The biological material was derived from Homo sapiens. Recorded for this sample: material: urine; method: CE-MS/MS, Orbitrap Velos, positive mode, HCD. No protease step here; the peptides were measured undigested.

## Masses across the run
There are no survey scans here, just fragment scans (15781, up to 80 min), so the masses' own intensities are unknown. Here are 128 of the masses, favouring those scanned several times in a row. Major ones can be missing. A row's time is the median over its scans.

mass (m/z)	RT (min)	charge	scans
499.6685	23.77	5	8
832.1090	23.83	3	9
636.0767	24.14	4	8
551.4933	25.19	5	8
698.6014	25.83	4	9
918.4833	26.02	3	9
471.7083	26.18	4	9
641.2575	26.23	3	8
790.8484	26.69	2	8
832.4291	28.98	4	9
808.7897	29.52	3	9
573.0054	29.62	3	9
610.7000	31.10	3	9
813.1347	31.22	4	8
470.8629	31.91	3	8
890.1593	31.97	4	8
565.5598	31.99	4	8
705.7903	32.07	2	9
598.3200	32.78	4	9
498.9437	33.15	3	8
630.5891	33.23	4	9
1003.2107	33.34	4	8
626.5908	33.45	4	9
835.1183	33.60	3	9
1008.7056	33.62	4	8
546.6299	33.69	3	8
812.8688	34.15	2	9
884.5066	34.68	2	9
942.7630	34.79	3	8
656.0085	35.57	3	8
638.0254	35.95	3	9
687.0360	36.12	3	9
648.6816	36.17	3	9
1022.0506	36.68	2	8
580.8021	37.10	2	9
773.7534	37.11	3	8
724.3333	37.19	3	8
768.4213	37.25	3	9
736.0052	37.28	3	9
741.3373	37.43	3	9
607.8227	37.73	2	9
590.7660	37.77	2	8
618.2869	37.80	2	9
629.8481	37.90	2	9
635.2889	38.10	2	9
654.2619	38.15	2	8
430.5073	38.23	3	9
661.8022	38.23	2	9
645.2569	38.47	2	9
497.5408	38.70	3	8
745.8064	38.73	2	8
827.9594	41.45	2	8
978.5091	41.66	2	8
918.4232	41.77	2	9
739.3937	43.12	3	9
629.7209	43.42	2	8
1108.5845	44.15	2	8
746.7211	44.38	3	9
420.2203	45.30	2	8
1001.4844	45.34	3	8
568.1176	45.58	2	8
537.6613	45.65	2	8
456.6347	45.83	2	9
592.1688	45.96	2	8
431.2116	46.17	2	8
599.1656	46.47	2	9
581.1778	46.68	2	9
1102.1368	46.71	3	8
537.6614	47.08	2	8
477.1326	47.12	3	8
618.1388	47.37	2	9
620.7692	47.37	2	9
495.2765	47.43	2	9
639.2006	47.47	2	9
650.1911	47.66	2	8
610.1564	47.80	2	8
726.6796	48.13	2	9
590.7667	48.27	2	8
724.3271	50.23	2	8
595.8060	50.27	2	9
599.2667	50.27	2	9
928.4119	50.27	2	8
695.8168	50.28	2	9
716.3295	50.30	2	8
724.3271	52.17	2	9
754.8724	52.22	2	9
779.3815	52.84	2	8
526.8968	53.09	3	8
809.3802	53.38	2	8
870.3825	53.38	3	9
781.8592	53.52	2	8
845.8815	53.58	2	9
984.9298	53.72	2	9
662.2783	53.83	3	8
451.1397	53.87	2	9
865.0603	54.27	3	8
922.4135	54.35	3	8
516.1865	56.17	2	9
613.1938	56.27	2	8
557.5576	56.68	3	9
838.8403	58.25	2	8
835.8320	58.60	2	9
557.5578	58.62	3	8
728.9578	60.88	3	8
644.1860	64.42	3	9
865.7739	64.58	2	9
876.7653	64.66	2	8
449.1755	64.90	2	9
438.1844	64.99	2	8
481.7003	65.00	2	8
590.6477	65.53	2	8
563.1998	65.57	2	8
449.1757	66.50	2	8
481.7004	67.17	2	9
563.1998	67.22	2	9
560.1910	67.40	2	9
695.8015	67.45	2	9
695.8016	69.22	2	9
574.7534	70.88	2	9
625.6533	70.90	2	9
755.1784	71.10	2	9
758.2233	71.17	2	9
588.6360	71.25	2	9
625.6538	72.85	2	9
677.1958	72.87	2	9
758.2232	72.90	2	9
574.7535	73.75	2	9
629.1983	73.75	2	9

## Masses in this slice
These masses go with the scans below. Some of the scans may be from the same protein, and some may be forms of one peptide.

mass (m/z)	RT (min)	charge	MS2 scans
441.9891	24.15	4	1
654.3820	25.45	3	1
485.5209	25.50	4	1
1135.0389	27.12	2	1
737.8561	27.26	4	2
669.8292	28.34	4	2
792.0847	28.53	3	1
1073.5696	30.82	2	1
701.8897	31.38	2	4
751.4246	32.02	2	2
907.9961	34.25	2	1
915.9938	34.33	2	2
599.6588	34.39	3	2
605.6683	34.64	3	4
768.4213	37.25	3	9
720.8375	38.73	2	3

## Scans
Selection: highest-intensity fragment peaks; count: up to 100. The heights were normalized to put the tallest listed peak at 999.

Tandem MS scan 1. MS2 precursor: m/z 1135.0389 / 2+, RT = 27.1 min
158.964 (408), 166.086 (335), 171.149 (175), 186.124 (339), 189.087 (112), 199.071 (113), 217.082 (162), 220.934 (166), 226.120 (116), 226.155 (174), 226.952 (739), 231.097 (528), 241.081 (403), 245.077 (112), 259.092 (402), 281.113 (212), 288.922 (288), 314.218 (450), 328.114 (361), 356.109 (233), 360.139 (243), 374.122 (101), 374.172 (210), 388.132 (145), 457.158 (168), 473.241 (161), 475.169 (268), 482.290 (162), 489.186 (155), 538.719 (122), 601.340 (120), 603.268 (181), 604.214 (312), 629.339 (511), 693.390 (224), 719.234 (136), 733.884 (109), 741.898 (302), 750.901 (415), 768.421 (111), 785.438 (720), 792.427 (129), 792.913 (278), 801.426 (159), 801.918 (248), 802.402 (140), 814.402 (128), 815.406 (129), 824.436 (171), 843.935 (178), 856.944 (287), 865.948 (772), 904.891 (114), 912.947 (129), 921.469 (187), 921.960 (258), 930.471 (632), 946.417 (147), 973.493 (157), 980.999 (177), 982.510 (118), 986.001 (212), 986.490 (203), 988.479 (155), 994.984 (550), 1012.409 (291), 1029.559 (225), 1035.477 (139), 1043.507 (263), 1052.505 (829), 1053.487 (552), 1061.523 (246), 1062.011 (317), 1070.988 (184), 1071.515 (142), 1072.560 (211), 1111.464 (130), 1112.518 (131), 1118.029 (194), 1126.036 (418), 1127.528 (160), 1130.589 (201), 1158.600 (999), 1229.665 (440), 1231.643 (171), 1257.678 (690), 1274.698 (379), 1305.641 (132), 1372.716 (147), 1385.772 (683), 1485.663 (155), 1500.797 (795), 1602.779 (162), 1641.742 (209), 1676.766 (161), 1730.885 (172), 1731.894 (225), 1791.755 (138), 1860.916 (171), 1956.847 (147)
Peak annotations:
| m/z | ion |
|---|---|
| 166.086 | y1 |
| 186.124 | b2 |
| 189.087 | int(DT-CO) |
| 199.071 | int(DT-H2O) |
| 217.082 | int(DT) |
| 231.097 | int(TE) |
| 241.081 | int(EE-H2O) |
| 245.077 | int(ED) |
| 259.092 | int(EE) |
| 281.113 | y2 |
| 314.218 | b3 |
| 360.139 | int(TEE) |
| 374.172 | int(PFE) |
| 388.132 | int(EEE) |
| 473.241 | int(PFEV) |
| 475.169 | int(DTEE) |
| 482.290 | b4-H2O |
| 629.339 | b5 |
| 693.390 | b11++ |
| 741.898 | b12-H2O++ |
| 750.901 | b12++ |
| 768.421 | b6-NH3 |
| 785.438 | b6 |
| 792.427 | b13-H2O++ |
| 792.913 | b13-NH3++ |
| 801.426 | b13++ |
| 856.944 | b14-H2O++ |
| 865.948 | b14++ |
| 921.469 | b15-H2O++ |
| 921.960 | b15-NH3++ |
| 930.471 | b15++ |
| 986.001 | b16-H2O++ |
| 986.490 | b16-NH3++ |
| 994.984 | b16++ |
| 1012.409 | y8 |
| 1029.559 | b8 |
| 1043.507 | b17-H2O++ |
| 1052.505 | b17++ |
| 1070.988 | y17++ |
| 1111.464 | y9 |
| 1126.036 | p-H2O++ |
| 1158.600 | b9 |
| 1257.678 | b10 |
| 1385.772 | b11 |
| 1500.797 | b12 |
| 1730.885 | b14 |
| 1731.894 | b14 M+1 |
Proposed peptide: KGKWERPFEVKDTEEEDF
Certainty: near certain, 99%

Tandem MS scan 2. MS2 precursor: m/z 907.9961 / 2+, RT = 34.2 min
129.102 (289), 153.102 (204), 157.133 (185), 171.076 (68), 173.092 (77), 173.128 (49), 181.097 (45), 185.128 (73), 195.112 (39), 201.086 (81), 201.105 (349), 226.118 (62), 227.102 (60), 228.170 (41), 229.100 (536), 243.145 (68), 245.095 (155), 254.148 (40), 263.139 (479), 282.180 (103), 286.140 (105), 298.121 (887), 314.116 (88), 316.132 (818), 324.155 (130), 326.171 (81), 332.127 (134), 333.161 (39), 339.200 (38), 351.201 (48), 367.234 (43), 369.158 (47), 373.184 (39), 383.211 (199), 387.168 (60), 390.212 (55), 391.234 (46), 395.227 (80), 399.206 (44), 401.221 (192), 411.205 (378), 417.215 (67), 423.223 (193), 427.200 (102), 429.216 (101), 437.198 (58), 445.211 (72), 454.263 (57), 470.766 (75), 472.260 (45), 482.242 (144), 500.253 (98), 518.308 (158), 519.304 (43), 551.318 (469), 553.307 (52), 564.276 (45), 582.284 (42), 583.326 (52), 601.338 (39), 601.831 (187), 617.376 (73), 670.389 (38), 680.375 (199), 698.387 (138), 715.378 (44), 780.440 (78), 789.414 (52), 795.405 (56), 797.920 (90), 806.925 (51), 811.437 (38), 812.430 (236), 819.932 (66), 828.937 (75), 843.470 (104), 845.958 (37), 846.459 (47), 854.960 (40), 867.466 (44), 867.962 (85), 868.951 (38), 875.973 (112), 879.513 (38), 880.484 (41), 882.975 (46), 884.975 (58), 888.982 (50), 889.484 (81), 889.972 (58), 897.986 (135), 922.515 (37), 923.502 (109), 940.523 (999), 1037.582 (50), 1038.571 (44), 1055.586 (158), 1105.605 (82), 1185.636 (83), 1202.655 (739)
Peak annotations:
| m/z | ion |
|---|---|
| 157.133 | a2 |
| 185.128 | b2 |
| 263.139 | y2 |
| 282.180 | b3 |
| 391.234 | y3 |
| 472.260 | a5 |
| 482.242 | b5-H2O |
| 500.253 | b5 |
| 553.307 | y9++ |
| 601.831 | y10++ |
| 780.440 | y6 |
| 806.925 | y14-H2O++ |
| 879.513 | y7 |
| 1105.605 | y9 |
| 1185.636 | y10-NH3 |
| 1202.655 | y10 |
Proposed peptide: AIPMSIPPEVKFNKPF
Certainty: near certain, 99%

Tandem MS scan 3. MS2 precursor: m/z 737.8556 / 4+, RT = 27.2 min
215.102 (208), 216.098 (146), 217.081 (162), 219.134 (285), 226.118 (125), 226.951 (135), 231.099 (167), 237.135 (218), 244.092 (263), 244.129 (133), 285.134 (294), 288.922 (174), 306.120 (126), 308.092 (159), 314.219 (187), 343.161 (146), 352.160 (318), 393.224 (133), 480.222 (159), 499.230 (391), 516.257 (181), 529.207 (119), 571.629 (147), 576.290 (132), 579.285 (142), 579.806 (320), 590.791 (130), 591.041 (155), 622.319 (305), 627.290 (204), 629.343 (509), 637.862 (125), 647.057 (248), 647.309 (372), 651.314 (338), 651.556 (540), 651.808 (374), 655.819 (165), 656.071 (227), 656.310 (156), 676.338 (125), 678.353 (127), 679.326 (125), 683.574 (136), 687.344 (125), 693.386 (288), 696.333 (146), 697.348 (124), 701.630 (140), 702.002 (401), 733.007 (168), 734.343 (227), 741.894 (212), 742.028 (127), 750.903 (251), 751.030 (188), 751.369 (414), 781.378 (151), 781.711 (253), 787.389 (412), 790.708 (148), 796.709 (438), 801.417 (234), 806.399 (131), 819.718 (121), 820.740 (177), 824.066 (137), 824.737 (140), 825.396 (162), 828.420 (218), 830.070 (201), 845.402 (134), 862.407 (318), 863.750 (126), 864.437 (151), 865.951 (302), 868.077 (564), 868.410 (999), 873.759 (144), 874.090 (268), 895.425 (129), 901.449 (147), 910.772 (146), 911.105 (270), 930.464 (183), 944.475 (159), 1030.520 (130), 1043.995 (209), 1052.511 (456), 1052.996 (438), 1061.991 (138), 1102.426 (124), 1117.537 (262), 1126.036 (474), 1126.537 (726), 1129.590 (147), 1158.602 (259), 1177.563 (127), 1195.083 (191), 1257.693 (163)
Relative to scan 1, this peptide measures about 679.33 Da heavier. Shared peaks include that scan's b9, b10, b11++, b12++, b13++, b14++, b15++ and b17++. Moved by the same mass: scan 1's y1 to 845.402 (y7 here).
Peak annotations:
| m/z | ion |
|---|---|
| 219.134 | y2 |
| 314.219 | b3 |
| 343.161 | int(VDQ) |
| 352.160 | int(HVD) |
| 393.224 | b6++ |
| 480.222 | int(HVDQ) |
| 499.230 | int(DFHV) |
| 529.207 | int(EDFH) |
| 579.806 | b9++ |
| 629.343 | b5 |
| 693.386 | b11++ |
| 702.002 | b17+++ |
| 741.894 | b12-H2O++ |
| 750.903 | b12++ |
| 751.030 | b18+++ |
| 751.369 | b18+++ M+1 |
| 796.709 | b19+++ |
| 801.417 | b13++ |
| 845.402 | y7 |
| 865.951 | b14++ |
| 868.077 | b21+++ |
| 868.410 | b21+++ M+1 |
| 910.772 | b22+++ |
| 911.105 | b22+++ M+1 |
| 930.464 | b15++ |
| 1043.995 | b17-NH3++ |
| 1052.511 | b17++ |
| 1117.537 | b18-NH3++ |
| 1126.036 | b18++ |
| 1126.537 | b18++ M+1 |
| 1158.602 | b9 |
| 1257.693 | b10 |
Proposed peptide: KGKWERPFEVKDTEEEDFHVDQVT
Certainty: near certain, 99%

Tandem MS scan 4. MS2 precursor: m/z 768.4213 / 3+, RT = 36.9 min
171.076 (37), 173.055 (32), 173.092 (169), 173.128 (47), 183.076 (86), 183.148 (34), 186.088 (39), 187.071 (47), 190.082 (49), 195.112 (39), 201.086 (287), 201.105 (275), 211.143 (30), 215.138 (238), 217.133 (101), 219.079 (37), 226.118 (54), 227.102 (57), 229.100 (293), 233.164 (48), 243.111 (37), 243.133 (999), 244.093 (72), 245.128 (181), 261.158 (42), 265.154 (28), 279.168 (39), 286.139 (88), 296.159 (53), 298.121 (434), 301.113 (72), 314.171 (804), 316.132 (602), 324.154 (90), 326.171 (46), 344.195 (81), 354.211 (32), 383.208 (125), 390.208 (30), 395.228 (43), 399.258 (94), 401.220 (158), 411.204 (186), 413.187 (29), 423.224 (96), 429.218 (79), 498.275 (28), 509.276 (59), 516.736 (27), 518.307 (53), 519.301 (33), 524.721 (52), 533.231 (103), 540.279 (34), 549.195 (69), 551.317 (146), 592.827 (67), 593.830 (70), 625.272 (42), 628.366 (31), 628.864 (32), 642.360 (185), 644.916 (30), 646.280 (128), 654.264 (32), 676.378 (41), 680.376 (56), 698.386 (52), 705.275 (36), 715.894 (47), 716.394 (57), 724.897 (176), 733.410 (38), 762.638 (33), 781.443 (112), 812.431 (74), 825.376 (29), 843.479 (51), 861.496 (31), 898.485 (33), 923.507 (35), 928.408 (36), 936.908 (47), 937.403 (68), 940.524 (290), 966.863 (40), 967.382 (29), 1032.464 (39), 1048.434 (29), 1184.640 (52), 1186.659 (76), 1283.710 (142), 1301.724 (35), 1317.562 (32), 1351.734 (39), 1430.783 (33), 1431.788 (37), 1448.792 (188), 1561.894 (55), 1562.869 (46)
Peak annotations:
| m/z | ion |
|---|---|
| 215.138 | a2 |
| 243.133 | b2 |
| 265.154 | y2 |
| 296.159 | b3-H2O |
| 298.121 | int(PMS-H2O) |
| 314.171 | b3 |
| 316.132 | int(PMS) |
| 324.154 | int(PPE) |
| 326.171 | int(PEV) |
| 344.195 | int(PFV) |
| 395.228 | int(SIPP) |
| 423.224 | int(PPEV) |
| 429.218 | int(IPMS) |
| 509.276 | y4 |
| 518.307 | int(KFNK) |
| 551.317 | int(PPEVK) |
| 676.378 | y11++ |
| 698.386 | int(PPEVKF) |
| 715.894 | y12-H2O++ |
| 716.394 | y12-NH3++ |
| 724.897 | y12++ |
| 781.443 | y13++ |
| 898.485 | y7 |
| 1351.734 | y11 |
| 1430.783 | y12-H2O |
| 1431.788 | y12-NH3 |
| 1448.792 | y12 |
| 1561.894 | y13 |
Proposed peptide: LEAIPMSIPPEVKFNKPFVF
Certainty: very likely, 90%

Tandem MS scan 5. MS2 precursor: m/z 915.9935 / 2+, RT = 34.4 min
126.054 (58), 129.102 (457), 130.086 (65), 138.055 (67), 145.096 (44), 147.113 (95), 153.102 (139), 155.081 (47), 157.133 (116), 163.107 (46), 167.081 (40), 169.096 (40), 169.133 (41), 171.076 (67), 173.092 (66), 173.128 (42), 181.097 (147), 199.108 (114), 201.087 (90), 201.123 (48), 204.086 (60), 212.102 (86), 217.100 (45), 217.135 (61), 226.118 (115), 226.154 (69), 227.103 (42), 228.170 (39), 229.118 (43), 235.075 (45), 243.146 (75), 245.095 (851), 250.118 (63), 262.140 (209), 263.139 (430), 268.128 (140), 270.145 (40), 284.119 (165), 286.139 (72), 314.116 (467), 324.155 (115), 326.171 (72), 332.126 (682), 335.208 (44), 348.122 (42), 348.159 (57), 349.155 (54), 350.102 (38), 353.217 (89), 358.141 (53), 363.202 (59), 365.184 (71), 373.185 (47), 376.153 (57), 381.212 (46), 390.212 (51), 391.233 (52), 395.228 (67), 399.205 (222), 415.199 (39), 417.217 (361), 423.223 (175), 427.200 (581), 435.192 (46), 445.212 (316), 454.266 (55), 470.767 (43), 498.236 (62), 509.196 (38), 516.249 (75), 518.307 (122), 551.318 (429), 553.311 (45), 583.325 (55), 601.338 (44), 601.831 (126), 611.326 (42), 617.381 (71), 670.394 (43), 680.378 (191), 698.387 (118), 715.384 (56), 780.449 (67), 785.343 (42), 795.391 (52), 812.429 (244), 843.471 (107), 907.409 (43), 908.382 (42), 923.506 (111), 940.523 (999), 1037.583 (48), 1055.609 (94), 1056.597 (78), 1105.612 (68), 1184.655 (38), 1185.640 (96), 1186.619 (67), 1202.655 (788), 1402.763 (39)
Against scan 2, the neutral mass is about 15.99 Da heavier. The peaks in common include that scan's y2, y3, y6, y9, y9++, y10 and y10++. Shifted by that mass: that scan's b5 to 516.249.
Peak annotations:
| m/z | ion |
|---|---|
| 157.133 | a2 |
| 263.139 | y2 |
| 391.233 | y3 |
| 498.236 | b5-H2O |
| 516.249 | b5 |
| 553.311 | y9++ |
| 601.831 | y10++ |
| 611.326 | b6-H2O |
| 780.449 | y6 |
| 1105.612 | y9 |
| 1184.655 | y10-H2O |
| 1185.640 | y10-NH3 |
| 1202.655 | y10 |
| 1402.763 | y12 |
Proposed peptide: AIPM(+15.99)SIPPEVKFNKPF
Certainty: very likely, 90%

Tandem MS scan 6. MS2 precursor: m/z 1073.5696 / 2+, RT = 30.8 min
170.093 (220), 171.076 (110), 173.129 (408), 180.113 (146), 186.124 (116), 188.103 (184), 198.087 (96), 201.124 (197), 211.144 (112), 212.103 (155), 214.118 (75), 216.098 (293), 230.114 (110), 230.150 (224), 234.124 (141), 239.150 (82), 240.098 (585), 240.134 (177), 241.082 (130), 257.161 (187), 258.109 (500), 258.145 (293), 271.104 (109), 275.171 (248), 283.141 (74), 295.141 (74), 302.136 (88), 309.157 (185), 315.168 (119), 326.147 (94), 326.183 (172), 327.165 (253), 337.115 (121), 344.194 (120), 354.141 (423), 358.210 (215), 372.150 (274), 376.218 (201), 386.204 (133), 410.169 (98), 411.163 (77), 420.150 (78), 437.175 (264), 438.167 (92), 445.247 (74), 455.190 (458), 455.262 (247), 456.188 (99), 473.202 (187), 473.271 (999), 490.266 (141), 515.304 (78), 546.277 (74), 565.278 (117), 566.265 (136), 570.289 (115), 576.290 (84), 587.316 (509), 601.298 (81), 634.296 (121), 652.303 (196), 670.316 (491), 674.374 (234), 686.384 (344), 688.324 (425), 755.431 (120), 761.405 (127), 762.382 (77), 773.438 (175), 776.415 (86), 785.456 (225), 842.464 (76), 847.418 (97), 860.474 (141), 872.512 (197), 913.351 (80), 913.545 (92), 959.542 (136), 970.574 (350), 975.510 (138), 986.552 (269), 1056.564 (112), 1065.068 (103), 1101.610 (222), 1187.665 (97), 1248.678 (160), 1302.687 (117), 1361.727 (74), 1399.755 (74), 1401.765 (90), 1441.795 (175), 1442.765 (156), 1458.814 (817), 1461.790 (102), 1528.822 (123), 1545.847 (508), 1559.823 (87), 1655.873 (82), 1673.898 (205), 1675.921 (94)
Peak annotations:
| m/z | ion |
|---|---|
| 186.124 | int(GK) |
| 188.103 | int(NT-CO) |
| 198.087 | int(NT-H2O) |
| 211.144 | int(PL) |
| 212.103 | int(NP) |
| 214.118 | int(VN) |
| 216.098 | int(NT) |
| 230.114 | a2 |
| 230.150 | int(TK) |
| 240.098 | b2-H2O |
| 241.082 | b2-NH3 |
| 257.161 | y2-H2O |
| 258.109 | b2 |
| 258.145 | y2-NH3 |
| 275.171 | y2 |
| 309.157 | int(PTQ-H2O) |
| 326.183 | int(NTK-H2O) |
| 327.165 | int(PTQ) |
| 344.194 | int(NTK) |
| 354.141 | b3-H2O |
| 358.210 | y3-H2O |
| 372.150 | b3 |
| 376.218 | y3 |
| 445.247 | int(SPLF) |
| 455.190 | b4-H2O |
| 455.262 | y4-H2O |
| 473.202 | b4 |
| 473.271 | y4 |
| 546.277 | int(PLFMG) |
| 570.289 | y5-NH3 |
| 587.316 | y5 |
| 601.298 | b5 |
| 670.316 | b6-H2O |
| 674.374 | int(PLFMGK) |
| 686.384 | y6 |
| 688.324 | b6 |
| 773.438 | y14++ |
| 785.456 | y7 |
| 913.545 | y8 |
| 970.574 | y9 |
| 1065.068 | p-NH3++ |
| 1101.610 | y10 |
| 1248.678 | y11 |
| 1441.795 | y13-NH3 |
| 1442.765 | b13-H2O |
| 1458.814 | y13 |
| 1528.822 | y14-NH3 |
| 1545.847 | y14 |
| 1559.823 | b14 |
| 1655.873 | b15-H2O |
| 1673.898 | b15 |
Proposed peptide: EQNTKSPLFMGKVVNPTQK
Certainty: near certain, 99%

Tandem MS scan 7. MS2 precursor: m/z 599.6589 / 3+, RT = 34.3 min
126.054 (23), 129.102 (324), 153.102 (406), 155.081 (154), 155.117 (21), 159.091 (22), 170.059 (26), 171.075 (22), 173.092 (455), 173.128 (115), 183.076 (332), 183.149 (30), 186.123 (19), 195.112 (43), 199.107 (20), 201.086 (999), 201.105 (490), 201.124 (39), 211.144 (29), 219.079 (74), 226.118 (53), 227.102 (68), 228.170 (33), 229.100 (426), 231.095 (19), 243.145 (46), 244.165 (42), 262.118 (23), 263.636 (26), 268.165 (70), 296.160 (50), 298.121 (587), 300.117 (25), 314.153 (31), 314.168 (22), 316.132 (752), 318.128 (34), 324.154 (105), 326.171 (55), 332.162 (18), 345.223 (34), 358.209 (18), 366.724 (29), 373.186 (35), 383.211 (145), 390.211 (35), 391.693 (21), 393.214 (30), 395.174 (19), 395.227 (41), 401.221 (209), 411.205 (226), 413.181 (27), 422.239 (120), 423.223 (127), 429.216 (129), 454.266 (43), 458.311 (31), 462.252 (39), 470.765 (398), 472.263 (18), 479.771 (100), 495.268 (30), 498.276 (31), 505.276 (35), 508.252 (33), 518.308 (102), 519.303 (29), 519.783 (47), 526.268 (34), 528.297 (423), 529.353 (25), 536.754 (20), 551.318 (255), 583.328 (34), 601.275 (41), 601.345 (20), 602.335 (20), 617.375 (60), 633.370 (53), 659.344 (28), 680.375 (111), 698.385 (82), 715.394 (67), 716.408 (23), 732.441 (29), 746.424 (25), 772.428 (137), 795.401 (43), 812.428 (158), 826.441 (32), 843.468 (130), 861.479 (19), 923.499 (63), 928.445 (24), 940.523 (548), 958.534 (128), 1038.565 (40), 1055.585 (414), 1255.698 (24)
Peak annotations:
| m/z | ion |
|---|---|
| 173.092 | a2 |
| 183.076 | b2-H2O |
| 201.086 | b2 |
| 244.165 | y2 |
| 296.160 | b3-H2O |
| 298.121 | int(PMS-H2O) |
| 314.153 | int(MSI-H2O) |
| 314.168 | b3 |
| 316.132 | int(PMS) |
| 324.154 | int(PPE) |
| 326.171 | int(PEV) |
| 332.162 | int(MSI) |
| 358.209 | y3 |
| 366.724 | y6++ |
| 390.211 | int(KFN) |
| 393.214 | b4-H2O |
| 395.227 | int(SIPP) |
| 422.239 | y7-H2O++ |
| 423.223 | int(PPEV) |
| 429.216 | int(IPMS) |
| 454.266 | int(PEVK) |
| 470.765 | y8-H2O++ |
| 479.771 | y8++ |
| 495.268 | y13+++ |
| 505.276 | y4 |
| 518.308 | int(KFNK) |
| 519.783 | y9-NH3++ |
| 526.268 | int(PMSIP) |
| 528.297 | y9++ |
| 551.318 | int(PPEVK) |
| 633.370 | y5 |
| 698.385 | int(PPEVKF) |
| 732.441 | y6 |
| 843.468 | y7-H2O |
| 861.479 | y7 |
| 940.523 | y8-H2O |
| 958.534 | y8 |
| 1038.565 | y9-NH3 |
| 1055.585 | y9 |
| 1255.698 | y11 |
Proposed peptide: EAIPMSIPPEVKFNKP
Certainty: near certain, 99%

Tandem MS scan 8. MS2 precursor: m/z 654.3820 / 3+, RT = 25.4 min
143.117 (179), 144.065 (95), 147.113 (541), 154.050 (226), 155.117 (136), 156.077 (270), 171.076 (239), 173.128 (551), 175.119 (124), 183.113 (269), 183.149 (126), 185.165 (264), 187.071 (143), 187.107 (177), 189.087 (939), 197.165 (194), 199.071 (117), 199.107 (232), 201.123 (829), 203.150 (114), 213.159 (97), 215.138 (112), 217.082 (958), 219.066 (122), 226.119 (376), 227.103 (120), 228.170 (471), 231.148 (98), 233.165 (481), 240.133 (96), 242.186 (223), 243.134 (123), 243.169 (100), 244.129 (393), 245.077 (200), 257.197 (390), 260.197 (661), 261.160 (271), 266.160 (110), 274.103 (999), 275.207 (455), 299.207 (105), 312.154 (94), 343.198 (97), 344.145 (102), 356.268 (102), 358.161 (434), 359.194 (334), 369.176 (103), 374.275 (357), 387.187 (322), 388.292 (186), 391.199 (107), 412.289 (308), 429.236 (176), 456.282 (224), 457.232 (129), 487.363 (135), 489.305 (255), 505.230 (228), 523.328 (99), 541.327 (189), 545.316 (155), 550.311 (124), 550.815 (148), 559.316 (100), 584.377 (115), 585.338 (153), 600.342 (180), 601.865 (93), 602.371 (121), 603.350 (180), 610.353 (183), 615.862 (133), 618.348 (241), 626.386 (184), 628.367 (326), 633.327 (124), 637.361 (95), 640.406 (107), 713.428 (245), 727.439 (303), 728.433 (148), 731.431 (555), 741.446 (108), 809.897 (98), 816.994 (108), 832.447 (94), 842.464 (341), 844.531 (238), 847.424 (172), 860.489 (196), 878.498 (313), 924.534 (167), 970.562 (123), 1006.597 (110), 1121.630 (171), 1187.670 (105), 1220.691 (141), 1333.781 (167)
Peak annotations:
| m/z | ion |
|---|---|
| 147.113 | y1 |
| 173.128 | a2 |
| 183.113 | b2-H2O |
| 201.123 | b2 |
| 257.197 | y2-H2O |
| 274.103 | int(SEG) |
| 275.207 | y2 |
| 299.207 | int(GLK) |
| 312.154 | b3-H2O |
| 343.198 | int(VDK) |
| 344.145 | int(EDV) |
| 356.268 | y3-H2O |
| 358.161 | int(LED) |
| 359.194 | a4 |
| 369.176 | b4-H2O |
| 374.275 | y3 |
| 387.187 | b4 |
| 391.199 | int(DKF) |
| 412.289 | int(GLKL) |
| 456.282 | int(KLVD) |
| 457.232 | int(LEDV) |
| 489.305 | y4 |
| 505.230 | int(FLED) |
| 600.342 | y5-H2O |
| 610.353 | b6-H2O |
| 615.862 | b11++ |
| 618.348 | y5 |
| 628.367 | b6 |
| 713.428 | y6-H2O |
| 731.431 | y6 |
| 741.446 | b7 |
| 860.489 | y7-H2O |
| 878.498 | y7 |
| 924.534 | y16++ |
| 1006.597 | y8 |
| 1121.630 | y9 |
| 1220.691 | y10 |
| 1333.781 | y11 |
Proposed peptide: LSEGLKLVDKFLEDVKK
Certainty: very likely, 90%
Other candidates: SEGLKLVDKFLEDVKKL (long shot, 5%)

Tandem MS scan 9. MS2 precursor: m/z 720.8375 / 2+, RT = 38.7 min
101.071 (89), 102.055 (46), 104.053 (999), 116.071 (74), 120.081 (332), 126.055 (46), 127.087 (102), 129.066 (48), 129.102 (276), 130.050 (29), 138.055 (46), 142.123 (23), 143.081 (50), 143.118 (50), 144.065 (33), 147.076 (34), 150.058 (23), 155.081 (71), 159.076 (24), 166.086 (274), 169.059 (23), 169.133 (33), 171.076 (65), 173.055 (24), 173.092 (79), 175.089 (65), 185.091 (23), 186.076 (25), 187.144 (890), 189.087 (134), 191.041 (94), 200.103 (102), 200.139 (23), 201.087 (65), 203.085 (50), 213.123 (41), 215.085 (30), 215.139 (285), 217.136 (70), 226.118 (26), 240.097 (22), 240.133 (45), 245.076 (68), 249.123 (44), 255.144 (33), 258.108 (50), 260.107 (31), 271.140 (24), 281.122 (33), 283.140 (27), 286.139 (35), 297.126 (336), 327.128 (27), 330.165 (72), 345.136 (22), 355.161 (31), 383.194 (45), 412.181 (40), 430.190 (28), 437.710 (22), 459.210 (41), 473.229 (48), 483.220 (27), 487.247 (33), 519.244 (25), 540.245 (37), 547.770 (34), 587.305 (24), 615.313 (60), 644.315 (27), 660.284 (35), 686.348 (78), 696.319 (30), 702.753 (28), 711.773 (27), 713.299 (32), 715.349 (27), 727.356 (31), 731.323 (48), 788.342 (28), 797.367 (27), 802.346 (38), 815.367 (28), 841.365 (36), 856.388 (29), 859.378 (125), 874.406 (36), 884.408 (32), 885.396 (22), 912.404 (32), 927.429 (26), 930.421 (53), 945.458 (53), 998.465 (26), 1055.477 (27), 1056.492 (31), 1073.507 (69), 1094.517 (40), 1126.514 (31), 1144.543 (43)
Peak annotations:
| m/z | ion |
|---|---|
| 101.071 | int(AG-CO) |
| 102.055 | imm E |
| 104.053 | imm M |
| 120.081 | imm F |
| 129.066 | int(AG) |
| 143.081 | int(AA) |
| 159.076 | int(GT) |
| 166.086 | y1 |
| 173.092 | int(EA-CO) |
| 175.089 | int(AM-CO) |
| 187.144 | a2 |
| 200.103 | int(AAG) |
| 201.087 | int(EA) |
| 203.085 | int(AM) |
| 215.139 | b2 |
| 245.076 | int(DE) |
| 260.107 | int(GAM) |
| 271.140 | int(AAGA) |
| 297.126 | y2 |
| 330.165 | b3 |
| 430.190 | int(DEKG) |
| 437.710 | b8++ |
| 459.210 | b4 |
| 473.229 | b9++ |
| 483.220 | y10-NH3++ |
| 587.305 | b5 |
| 727.356 | b7-H2O |
| 874.406 | b8 |
| 927.429 | b9-H2O |
| 945.458 | b9 |
| 1056.492 | b11-NH3 |
| 1073.507 | b11 |
| 1144.543 | b12 |
Proposed peptide: TIDEKGTEAAGAMF
Certainty: near certain, 99%

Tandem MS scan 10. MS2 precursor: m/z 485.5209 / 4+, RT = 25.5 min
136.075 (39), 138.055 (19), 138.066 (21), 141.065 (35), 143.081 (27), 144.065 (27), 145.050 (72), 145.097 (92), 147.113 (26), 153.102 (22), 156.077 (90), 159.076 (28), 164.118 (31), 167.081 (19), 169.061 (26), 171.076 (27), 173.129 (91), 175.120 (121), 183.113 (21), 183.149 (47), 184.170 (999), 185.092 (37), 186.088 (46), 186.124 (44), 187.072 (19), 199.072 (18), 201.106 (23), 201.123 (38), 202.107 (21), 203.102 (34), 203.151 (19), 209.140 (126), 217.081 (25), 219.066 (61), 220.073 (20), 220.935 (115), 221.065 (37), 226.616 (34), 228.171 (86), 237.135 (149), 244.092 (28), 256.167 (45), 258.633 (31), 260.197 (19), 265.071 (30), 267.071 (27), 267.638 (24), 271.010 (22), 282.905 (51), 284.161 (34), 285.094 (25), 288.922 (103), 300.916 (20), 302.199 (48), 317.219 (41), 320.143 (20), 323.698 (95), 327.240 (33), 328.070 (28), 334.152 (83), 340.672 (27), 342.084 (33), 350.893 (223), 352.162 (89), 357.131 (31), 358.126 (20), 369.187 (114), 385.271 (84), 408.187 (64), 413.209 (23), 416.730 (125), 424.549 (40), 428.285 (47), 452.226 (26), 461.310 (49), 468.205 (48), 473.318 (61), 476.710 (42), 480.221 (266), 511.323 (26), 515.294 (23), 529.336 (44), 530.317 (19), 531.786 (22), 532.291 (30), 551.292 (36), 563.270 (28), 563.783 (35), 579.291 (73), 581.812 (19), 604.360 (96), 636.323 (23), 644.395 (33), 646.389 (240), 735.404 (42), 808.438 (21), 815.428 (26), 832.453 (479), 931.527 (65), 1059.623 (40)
Peak annotations:
| m/z | ion |
|---|---|
| 209.140 | a2 |
| 237.135 | b2 |
| 327.240 | int(VKV) |
| 334.152 | b3-H2O |
| 340.672 | b6++ |
| 352.162 | b3 |
| 416.730 | y7++ |
| 428.285 | int(TVKV) |
| 452.226 | a4 |
| 473.318 | y4 |
| 480.221 | b4 |
| 530.317 | y9++ |
| 532.291 | b14+++ |
| 551.292 | a5 |
| 579.291 | b5 |
| 604.360 | y5 |
| 735.404 | y6 |
| 815.428 | y7-NH3 |
| 832.453 | y7 |
| 931.527 | y8 |
| 1059.623 | y9 |
Proposed peptide: HVDQVTTVKVPMMKRLG
Certainty: near certain, 99%

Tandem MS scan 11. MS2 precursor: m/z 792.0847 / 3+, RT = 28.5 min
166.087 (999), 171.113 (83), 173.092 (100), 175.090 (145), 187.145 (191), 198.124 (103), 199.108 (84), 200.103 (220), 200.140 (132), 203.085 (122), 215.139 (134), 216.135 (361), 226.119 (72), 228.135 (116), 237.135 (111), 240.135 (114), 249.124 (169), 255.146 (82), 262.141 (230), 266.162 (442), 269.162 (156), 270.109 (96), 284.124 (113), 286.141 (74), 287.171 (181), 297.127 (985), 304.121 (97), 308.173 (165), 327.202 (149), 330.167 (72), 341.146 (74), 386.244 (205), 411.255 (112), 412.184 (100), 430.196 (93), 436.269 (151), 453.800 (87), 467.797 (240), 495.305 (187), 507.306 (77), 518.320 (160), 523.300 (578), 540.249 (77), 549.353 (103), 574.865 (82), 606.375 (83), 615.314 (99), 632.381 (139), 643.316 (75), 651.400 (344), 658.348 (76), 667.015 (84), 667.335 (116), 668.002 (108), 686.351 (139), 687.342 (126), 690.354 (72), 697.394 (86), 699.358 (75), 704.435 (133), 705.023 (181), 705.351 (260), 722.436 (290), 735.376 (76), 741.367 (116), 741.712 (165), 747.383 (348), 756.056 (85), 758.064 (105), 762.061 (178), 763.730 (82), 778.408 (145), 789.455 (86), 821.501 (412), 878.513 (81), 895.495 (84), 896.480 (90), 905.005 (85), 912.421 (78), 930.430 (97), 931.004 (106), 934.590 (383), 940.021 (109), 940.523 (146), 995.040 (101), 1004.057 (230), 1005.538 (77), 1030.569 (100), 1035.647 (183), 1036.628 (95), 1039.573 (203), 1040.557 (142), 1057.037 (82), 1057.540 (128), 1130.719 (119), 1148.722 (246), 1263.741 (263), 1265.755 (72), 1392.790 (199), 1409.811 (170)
Against scan 9, this peptide measures about 933.57 Da heavier. The peaks in common include that scan's y1 and y2. Shifted by that mass, divided by the ion's charge: scan 9's b2 to 1148.722 (b11 here), b3 to 1263.741 (b12 here), b4 to 1392.790 (b13 here), b9++ to 940.021 (b18++ here).
Peak annotations:
| m/z | ion |
|---|---|
| 166.087 | y1 |
| 171.113 | int(AV) |
| 175.090 | int(AM-CO) |
| 187.145 | int(LT-CO) |
| 198.124 | b2-H2O |
| 199.108 | b2-NH3 |
| 200.103 | int(AAG) |
| 200.140 | int(KA) |
| 203.085 | int(AM) |
| 215.139 | int(LT) |
| 216.135 | b2 |
| 237.135 | int(VH) |
| 266.162 | int(HK) |
| 269.162 | b3-H2O |
| 287.171 | b3 |
| 297.127 | y2 |
| 308.173 | int(AVH) |
| 330.167 | int(TID) |
| 386.244 | b4 |
| 411.255 | b8++ |
| 430.196 | int(DEKG) |
| 436.269 | int(KAVH) |
| 467.797 | b9++ |
| 495.305 | a5 |
| 518.320 | b10++ |
| 523.300 | b5 |
| 574.865 | b11++ |
| 632.381 | b12++ |
| 651.400 | b6 |
| 722.436 | b7 |
| 789.455 | b15++ |
| 821.501 | b8 |
| 895.495 | b17-H2O++ |
| 931.004 | b18-H2O++ |
| 934.590 | b9 |
| 940.021 | b18++ |
| 940.523 | b18++ M+1 |
| 995.040 | b20-H2O++ |
| 1004.057 | b20++ |
| 1030.569 | b21-H2O++ |
| 1035.647 | b10 |
| 1039.573 | b21++ |
| 1130.719 | b11-H2O |
| 1148.722 | b11 |
| 1263.741 | b12 |
| 1392.790 | b13 |
Proposed peptide: SKAVHKAVLTIDEKGTEAAGAMF
Certainty: near certain, 99%

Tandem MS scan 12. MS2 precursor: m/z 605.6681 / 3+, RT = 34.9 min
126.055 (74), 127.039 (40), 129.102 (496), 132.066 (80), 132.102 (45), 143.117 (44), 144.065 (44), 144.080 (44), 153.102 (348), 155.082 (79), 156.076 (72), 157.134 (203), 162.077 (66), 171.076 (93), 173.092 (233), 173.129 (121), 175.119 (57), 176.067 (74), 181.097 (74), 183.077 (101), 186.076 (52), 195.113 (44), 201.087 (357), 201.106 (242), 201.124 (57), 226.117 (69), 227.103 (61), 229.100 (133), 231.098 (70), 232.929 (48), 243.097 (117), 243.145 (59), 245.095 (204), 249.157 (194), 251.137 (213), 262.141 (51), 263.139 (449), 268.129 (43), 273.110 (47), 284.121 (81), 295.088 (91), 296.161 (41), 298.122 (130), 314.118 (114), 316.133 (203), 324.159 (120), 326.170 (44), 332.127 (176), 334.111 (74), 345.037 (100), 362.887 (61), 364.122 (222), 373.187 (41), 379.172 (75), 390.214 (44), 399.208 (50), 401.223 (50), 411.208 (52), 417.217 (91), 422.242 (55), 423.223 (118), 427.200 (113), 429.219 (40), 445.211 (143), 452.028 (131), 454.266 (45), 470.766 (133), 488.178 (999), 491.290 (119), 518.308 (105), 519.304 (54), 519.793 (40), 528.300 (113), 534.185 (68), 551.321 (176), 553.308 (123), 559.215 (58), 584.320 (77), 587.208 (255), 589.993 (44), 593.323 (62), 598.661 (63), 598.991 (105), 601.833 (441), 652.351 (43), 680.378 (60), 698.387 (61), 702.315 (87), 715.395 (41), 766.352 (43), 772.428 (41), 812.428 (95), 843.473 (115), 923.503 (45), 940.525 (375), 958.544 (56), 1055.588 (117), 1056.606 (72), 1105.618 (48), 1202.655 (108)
Same neutral mass as scan 2, at another charge. The peaks in common include scan 2's y2, y9, y9++, y10 and y10++.
Peak annotations:
| m/z | ion |
|---|---|
| 157.134 | a2 |
| 263.139 | y2 |
| 553.308 | y9++ |
| 593.323 | y10-NH3++ |
| 601.833 | y10++ |
| 652.351 | y5 |
| 1105.618 | y9 |
| 1202.655 | y10 |
Proposed peptide: AIPMSIPPEVKFNKPF
Certainty: very likely, 90%

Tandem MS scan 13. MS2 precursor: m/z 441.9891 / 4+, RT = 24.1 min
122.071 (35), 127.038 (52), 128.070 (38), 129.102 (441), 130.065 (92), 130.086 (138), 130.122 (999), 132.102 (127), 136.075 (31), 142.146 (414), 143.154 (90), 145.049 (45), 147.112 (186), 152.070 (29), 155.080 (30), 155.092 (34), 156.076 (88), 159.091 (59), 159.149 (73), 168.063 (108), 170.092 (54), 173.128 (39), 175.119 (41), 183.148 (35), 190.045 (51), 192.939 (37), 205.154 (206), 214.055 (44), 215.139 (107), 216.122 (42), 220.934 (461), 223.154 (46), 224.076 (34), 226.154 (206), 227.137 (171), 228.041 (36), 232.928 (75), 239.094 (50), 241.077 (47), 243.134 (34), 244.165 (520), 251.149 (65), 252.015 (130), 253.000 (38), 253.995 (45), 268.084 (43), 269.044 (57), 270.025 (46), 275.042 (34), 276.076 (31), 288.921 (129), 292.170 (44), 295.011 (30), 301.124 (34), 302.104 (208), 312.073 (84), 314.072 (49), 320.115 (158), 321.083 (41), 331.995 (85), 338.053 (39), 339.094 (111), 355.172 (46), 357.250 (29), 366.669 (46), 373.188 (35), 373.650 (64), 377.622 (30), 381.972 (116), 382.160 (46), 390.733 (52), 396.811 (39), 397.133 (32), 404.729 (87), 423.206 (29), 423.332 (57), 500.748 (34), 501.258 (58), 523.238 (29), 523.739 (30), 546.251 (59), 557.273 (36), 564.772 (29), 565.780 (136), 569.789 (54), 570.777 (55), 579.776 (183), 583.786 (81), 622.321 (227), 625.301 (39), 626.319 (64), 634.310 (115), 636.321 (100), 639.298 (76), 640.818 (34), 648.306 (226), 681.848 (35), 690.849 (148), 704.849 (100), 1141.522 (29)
Peak annotations:
| m/z | ion |
|---|---|
| 129.102 | y1-H2O |
| 130.086 | y1-NH3 |
| 147.112 | y1 |
| 215.139 | a2 |
| 226.154 | y2-H2O |
| 227.137 | y2-NH3 |
| 243.134 | b2 |
| 244.165 | y2 |
| 357.250 | y3 |
| 500.748 | b8++ |
| 570.777 | b10-H2O++ |
| 579.776 | b10++ |
| 636.321 | b11++ |
| 704.849 | b12++ |
| 1141.522 | b10-NH3 |
Proposed peptide: LENEDRRSASLHLPK
Certainty: near certain, 99%

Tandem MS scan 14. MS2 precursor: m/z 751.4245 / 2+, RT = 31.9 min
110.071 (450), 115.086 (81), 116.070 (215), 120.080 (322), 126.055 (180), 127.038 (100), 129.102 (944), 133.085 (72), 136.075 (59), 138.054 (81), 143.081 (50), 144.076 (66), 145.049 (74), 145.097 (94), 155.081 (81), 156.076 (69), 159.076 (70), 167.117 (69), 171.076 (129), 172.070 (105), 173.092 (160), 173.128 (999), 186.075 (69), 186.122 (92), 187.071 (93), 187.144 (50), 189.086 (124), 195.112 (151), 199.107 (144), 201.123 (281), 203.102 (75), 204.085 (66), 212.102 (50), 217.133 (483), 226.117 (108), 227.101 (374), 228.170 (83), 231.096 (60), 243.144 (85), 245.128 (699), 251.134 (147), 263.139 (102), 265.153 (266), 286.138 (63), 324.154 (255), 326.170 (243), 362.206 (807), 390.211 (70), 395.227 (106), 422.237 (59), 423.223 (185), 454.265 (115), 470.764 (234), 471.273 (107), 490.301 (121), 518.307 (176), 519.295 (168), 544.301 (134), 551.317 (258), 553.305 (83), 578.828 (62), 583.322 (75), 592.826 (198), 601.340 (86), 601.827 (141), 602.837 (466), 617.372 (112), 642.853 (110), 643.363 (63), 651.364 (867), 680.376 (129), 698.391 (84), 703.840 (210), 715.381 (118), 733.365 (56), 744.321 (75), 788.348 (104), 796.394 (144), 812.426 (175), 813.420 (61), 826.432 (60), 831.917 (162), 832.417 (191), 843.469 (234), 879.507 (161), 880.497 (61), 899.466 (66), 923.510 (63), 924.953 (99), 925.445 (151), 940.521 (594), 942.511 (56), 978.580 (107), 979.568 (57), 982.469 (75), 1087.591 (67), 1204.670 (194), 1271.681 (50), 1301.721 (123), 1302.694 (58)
Peak annotations:
| m/z | ion |
|---|---|
| 120.080 | imm F |
| 173.128 | a2 |
| 201.123 | b2 |
| 265.153 | y2 |
| 324.154 | int(PPE) |
| 326.170 | int(PEV) |
| 362.206 | y3 |
| 390.211 | int(KFN) |
| 395.227 | b4 |
| 423.223 | int(PPEV) |
| 454.265 | int(PEVK) |
| 490.301 | y4 |
| 518.307 | int(KFNK) |
| 551.317 | int(PPEVK) |
| 602.837 | y10++ |
| 642.853 | y11-NH3++ |
| 651.364 | y11++ |
| 879.507 | y7 |
| 880.497 | b8-H2O |
| 978.580 | y8 |
| 1204.670 | y10 |
| 1301.721 | y11 |
Proposed peptide: SIPPEVKFNKPFV
Certainty: near certain, 99%

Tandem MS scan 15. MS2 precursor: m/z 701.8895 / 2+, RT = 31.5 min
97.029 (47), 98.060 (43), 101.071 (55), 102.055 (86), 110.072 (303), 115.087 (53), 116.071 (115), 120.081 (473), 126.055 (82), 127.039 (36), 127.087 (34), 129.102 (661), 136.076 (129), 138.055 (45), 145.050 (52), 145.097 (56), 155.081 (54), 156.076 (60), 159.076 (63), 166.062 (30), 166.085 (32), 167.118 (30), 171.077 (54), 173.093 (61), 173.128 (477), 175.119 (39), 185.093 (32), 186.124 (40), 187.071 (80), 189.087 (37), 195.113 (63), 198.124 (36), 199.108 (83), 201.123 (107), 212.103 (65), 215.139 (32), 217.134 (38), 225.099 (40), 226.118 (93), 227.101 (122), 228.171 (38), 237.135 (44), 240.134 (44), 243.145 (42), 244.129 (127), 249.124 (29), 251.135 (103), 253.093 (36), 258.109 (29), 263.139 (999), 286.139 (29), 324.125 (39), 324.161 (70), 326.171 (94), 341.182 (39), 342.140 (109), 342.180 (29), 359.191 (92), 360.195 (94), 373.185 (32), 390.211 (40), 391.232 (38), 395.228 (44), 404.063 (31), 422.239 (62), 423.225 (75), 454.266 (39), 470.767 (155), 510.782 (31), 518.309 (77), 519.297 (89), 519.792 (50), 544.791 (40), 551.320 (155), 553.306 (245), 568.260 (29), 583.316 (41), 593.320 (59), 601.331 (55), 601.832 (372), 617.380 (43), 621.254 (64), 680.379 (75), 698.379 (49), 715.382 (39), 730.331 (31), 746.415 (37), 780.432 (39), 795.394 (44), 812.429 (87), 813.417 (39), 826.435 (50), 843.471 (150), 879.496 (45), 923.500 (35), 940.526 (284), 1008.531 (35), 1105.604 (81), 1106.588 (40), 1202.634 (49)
Relative to scan 14, this peptide measures about 99.07 Da lighter. Recurring here: that scan's b2 and b4. Shifted by that mass: scan 14's y2 to 166.085 (y1 here), y3 to 263.139 (y2 here), y4 to 391.232 (y3 here), y7 to 780.432 (y6 here), y8 to 879.496 (y7 here).
Peak annotations:
| m/z | ion |
|---|---|
| 102.055 | imm E |
| 120.081 | imm F |
| 166.085 | y1 |
| 173.128 | a2 |
| 201.123 | b2 |
| 263.139 | y2 |
| 326.171 | int(PEV) |
| 390.211 | int(KFN) |
| 391.232 | y3 |
| 395.228 | b4 |
| 423.225 | int(PPEV) |
| 454.266 | int(PEVK) |
| 518.309 | int(KFNK) |
| 544.791 | y9-NH3++ |
| 551.320 | int(PPEVK) |
| 553.306 | y9++ |
| 593.320 | y10-NH3++ |
| 601.331 | int(PEVKF) |
| 601.832 | y10++ |
| 780.432 | y6 |
| 879.496 | y7 |
| 1105.604 | y9 |
| 1202.634 | y10 |
Proposed peptide: SIPPEVKFNKPF
Certainty: near certain, 99%

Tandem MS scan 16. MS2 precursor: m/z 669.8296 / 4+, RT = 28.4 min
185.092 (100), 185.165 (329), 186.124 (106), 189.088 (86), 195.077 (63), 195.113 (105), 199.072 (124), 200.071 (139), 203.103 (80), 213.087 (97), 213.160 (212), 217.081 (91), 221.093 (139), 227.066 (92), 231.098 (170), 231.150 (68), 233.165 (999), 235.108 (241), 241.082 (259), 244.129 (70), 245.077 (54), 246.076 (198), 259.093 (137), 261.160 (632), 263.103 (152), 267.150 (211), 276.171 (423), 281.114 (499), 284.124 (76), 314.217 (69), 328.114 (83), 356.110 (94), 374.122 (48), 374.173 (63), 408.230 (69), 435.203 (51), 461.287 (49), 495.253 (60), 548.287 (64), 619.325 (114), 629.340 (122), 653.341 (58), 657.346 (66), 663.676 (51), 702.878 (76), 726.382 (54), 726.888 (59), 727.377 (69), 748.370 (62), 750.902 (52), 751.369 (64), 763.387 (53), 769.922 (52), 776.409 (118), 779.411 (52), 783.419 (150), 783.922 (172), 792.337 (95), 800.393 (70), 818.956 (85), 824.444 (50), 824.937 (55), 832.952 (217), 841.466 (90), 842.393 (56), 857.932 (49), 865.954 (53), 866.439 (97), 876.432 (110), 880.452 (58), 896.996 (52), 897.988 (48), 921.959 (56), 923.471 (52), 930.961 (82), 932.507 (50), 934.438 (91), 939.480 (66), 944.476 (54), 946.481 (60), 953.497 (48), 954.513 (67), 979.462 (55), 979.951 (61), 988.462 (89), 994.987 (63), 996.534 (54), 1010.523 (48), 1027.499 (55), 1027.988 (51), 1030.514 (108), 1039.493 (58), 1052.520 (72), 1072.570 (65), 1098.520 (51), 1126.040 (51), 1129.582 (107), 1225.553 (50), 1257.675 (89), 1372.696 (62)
Against scan 1, the neutral mass is about 407.23 Da heavier. Recurring here: that scan's y2. Shifted by that mass, divided by the ion's charge: scan 1's b11++ to 896.996 (b14++ here), b12++ to 954.513 (b15++ here).
Peak annotations:
| m/z | ion |
|---|---|
| 233.165 | a2 |
| 261.160 | b2 |
| 263.103 | y2-H2O |
| 281.114 | y2 |
| 314.217 | int(KGK) |
| 356.110 | int(EED-H2O) |
| 374.122 | int(EED) |
| 374.173 | int(PFE) |
| 408.230 | b3 |
| 461.287 | int(FKGK) |
| 783.419 | b12++ |
| 783.922 | b12++ M+1 |
| 824.444 | b13-NH3++ |
| 832.952 | b13++ |
| 896.996 | b14++ |
| 954.513 | b15++ |
| 1126.040 | y18-H2O++ |
Proposed peptide: IFFKGKWERPFEVKDTEEEDF
Certainty: very likely, 90%

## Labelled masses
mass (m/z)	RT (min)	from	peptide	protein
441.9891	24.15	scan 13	LENEDRRSASLHLPK	SERPINA1
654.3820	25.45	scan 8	LSEGLKLVDKFLEDVKK	SERPINA1
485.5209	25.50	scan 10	HVDQVTTVKVPMMKRLG	SERPINA1
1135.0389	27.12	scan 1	KGKWERPFEVKDTEEEDF	SERPINA1
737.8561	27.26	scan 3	KGKWERPFEVKDTEEEDFHVDQVT	SERPINA1
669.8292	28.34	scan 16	IFFKGKWERPFEVKDTEEEDF	SERPINA1
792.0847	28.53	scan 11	SKAVHKAVLTIDEKGTEAAGAMF	SERPINA1
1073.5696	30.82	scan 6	EQNTKSPLFMGKVVNPTQK	SERPINA1
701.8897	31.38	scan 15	SIPPEVKFNKPF	SERPINA1
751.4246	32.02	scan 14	SIPPEVKFNKPFV	SERPINA1
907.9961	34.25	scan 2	AIPMSIPPEVKFNKPF	SERPINA1
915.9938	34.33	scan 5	AIPM(+15.99)SIPPEVKFNKPF	SERPINA1
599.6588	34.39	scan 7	EAIPMSIPPEVKFNKP	SERPINA1
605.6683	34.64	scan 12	AIPMSIPPEVKFNKPF	SERPINA1
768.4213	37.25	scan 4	LEAIPMSIPPEVKFNKPFVF	SERPINA1
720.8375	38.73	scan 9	TIDEKGTEAAGAMF	SERPINA1

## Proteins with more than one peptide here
- Scans 1, 2, 3, 4, 5, 6, 7, 8, 9, 10, 11, 12, 13, 14, 15 and 16: 14 peptides of Alpha-1-antitrypsin (SERPINA1, P01009). These scans cover residues 144-160, 212-249, 300-314, 354-396 and 400-418 of its 418 residues.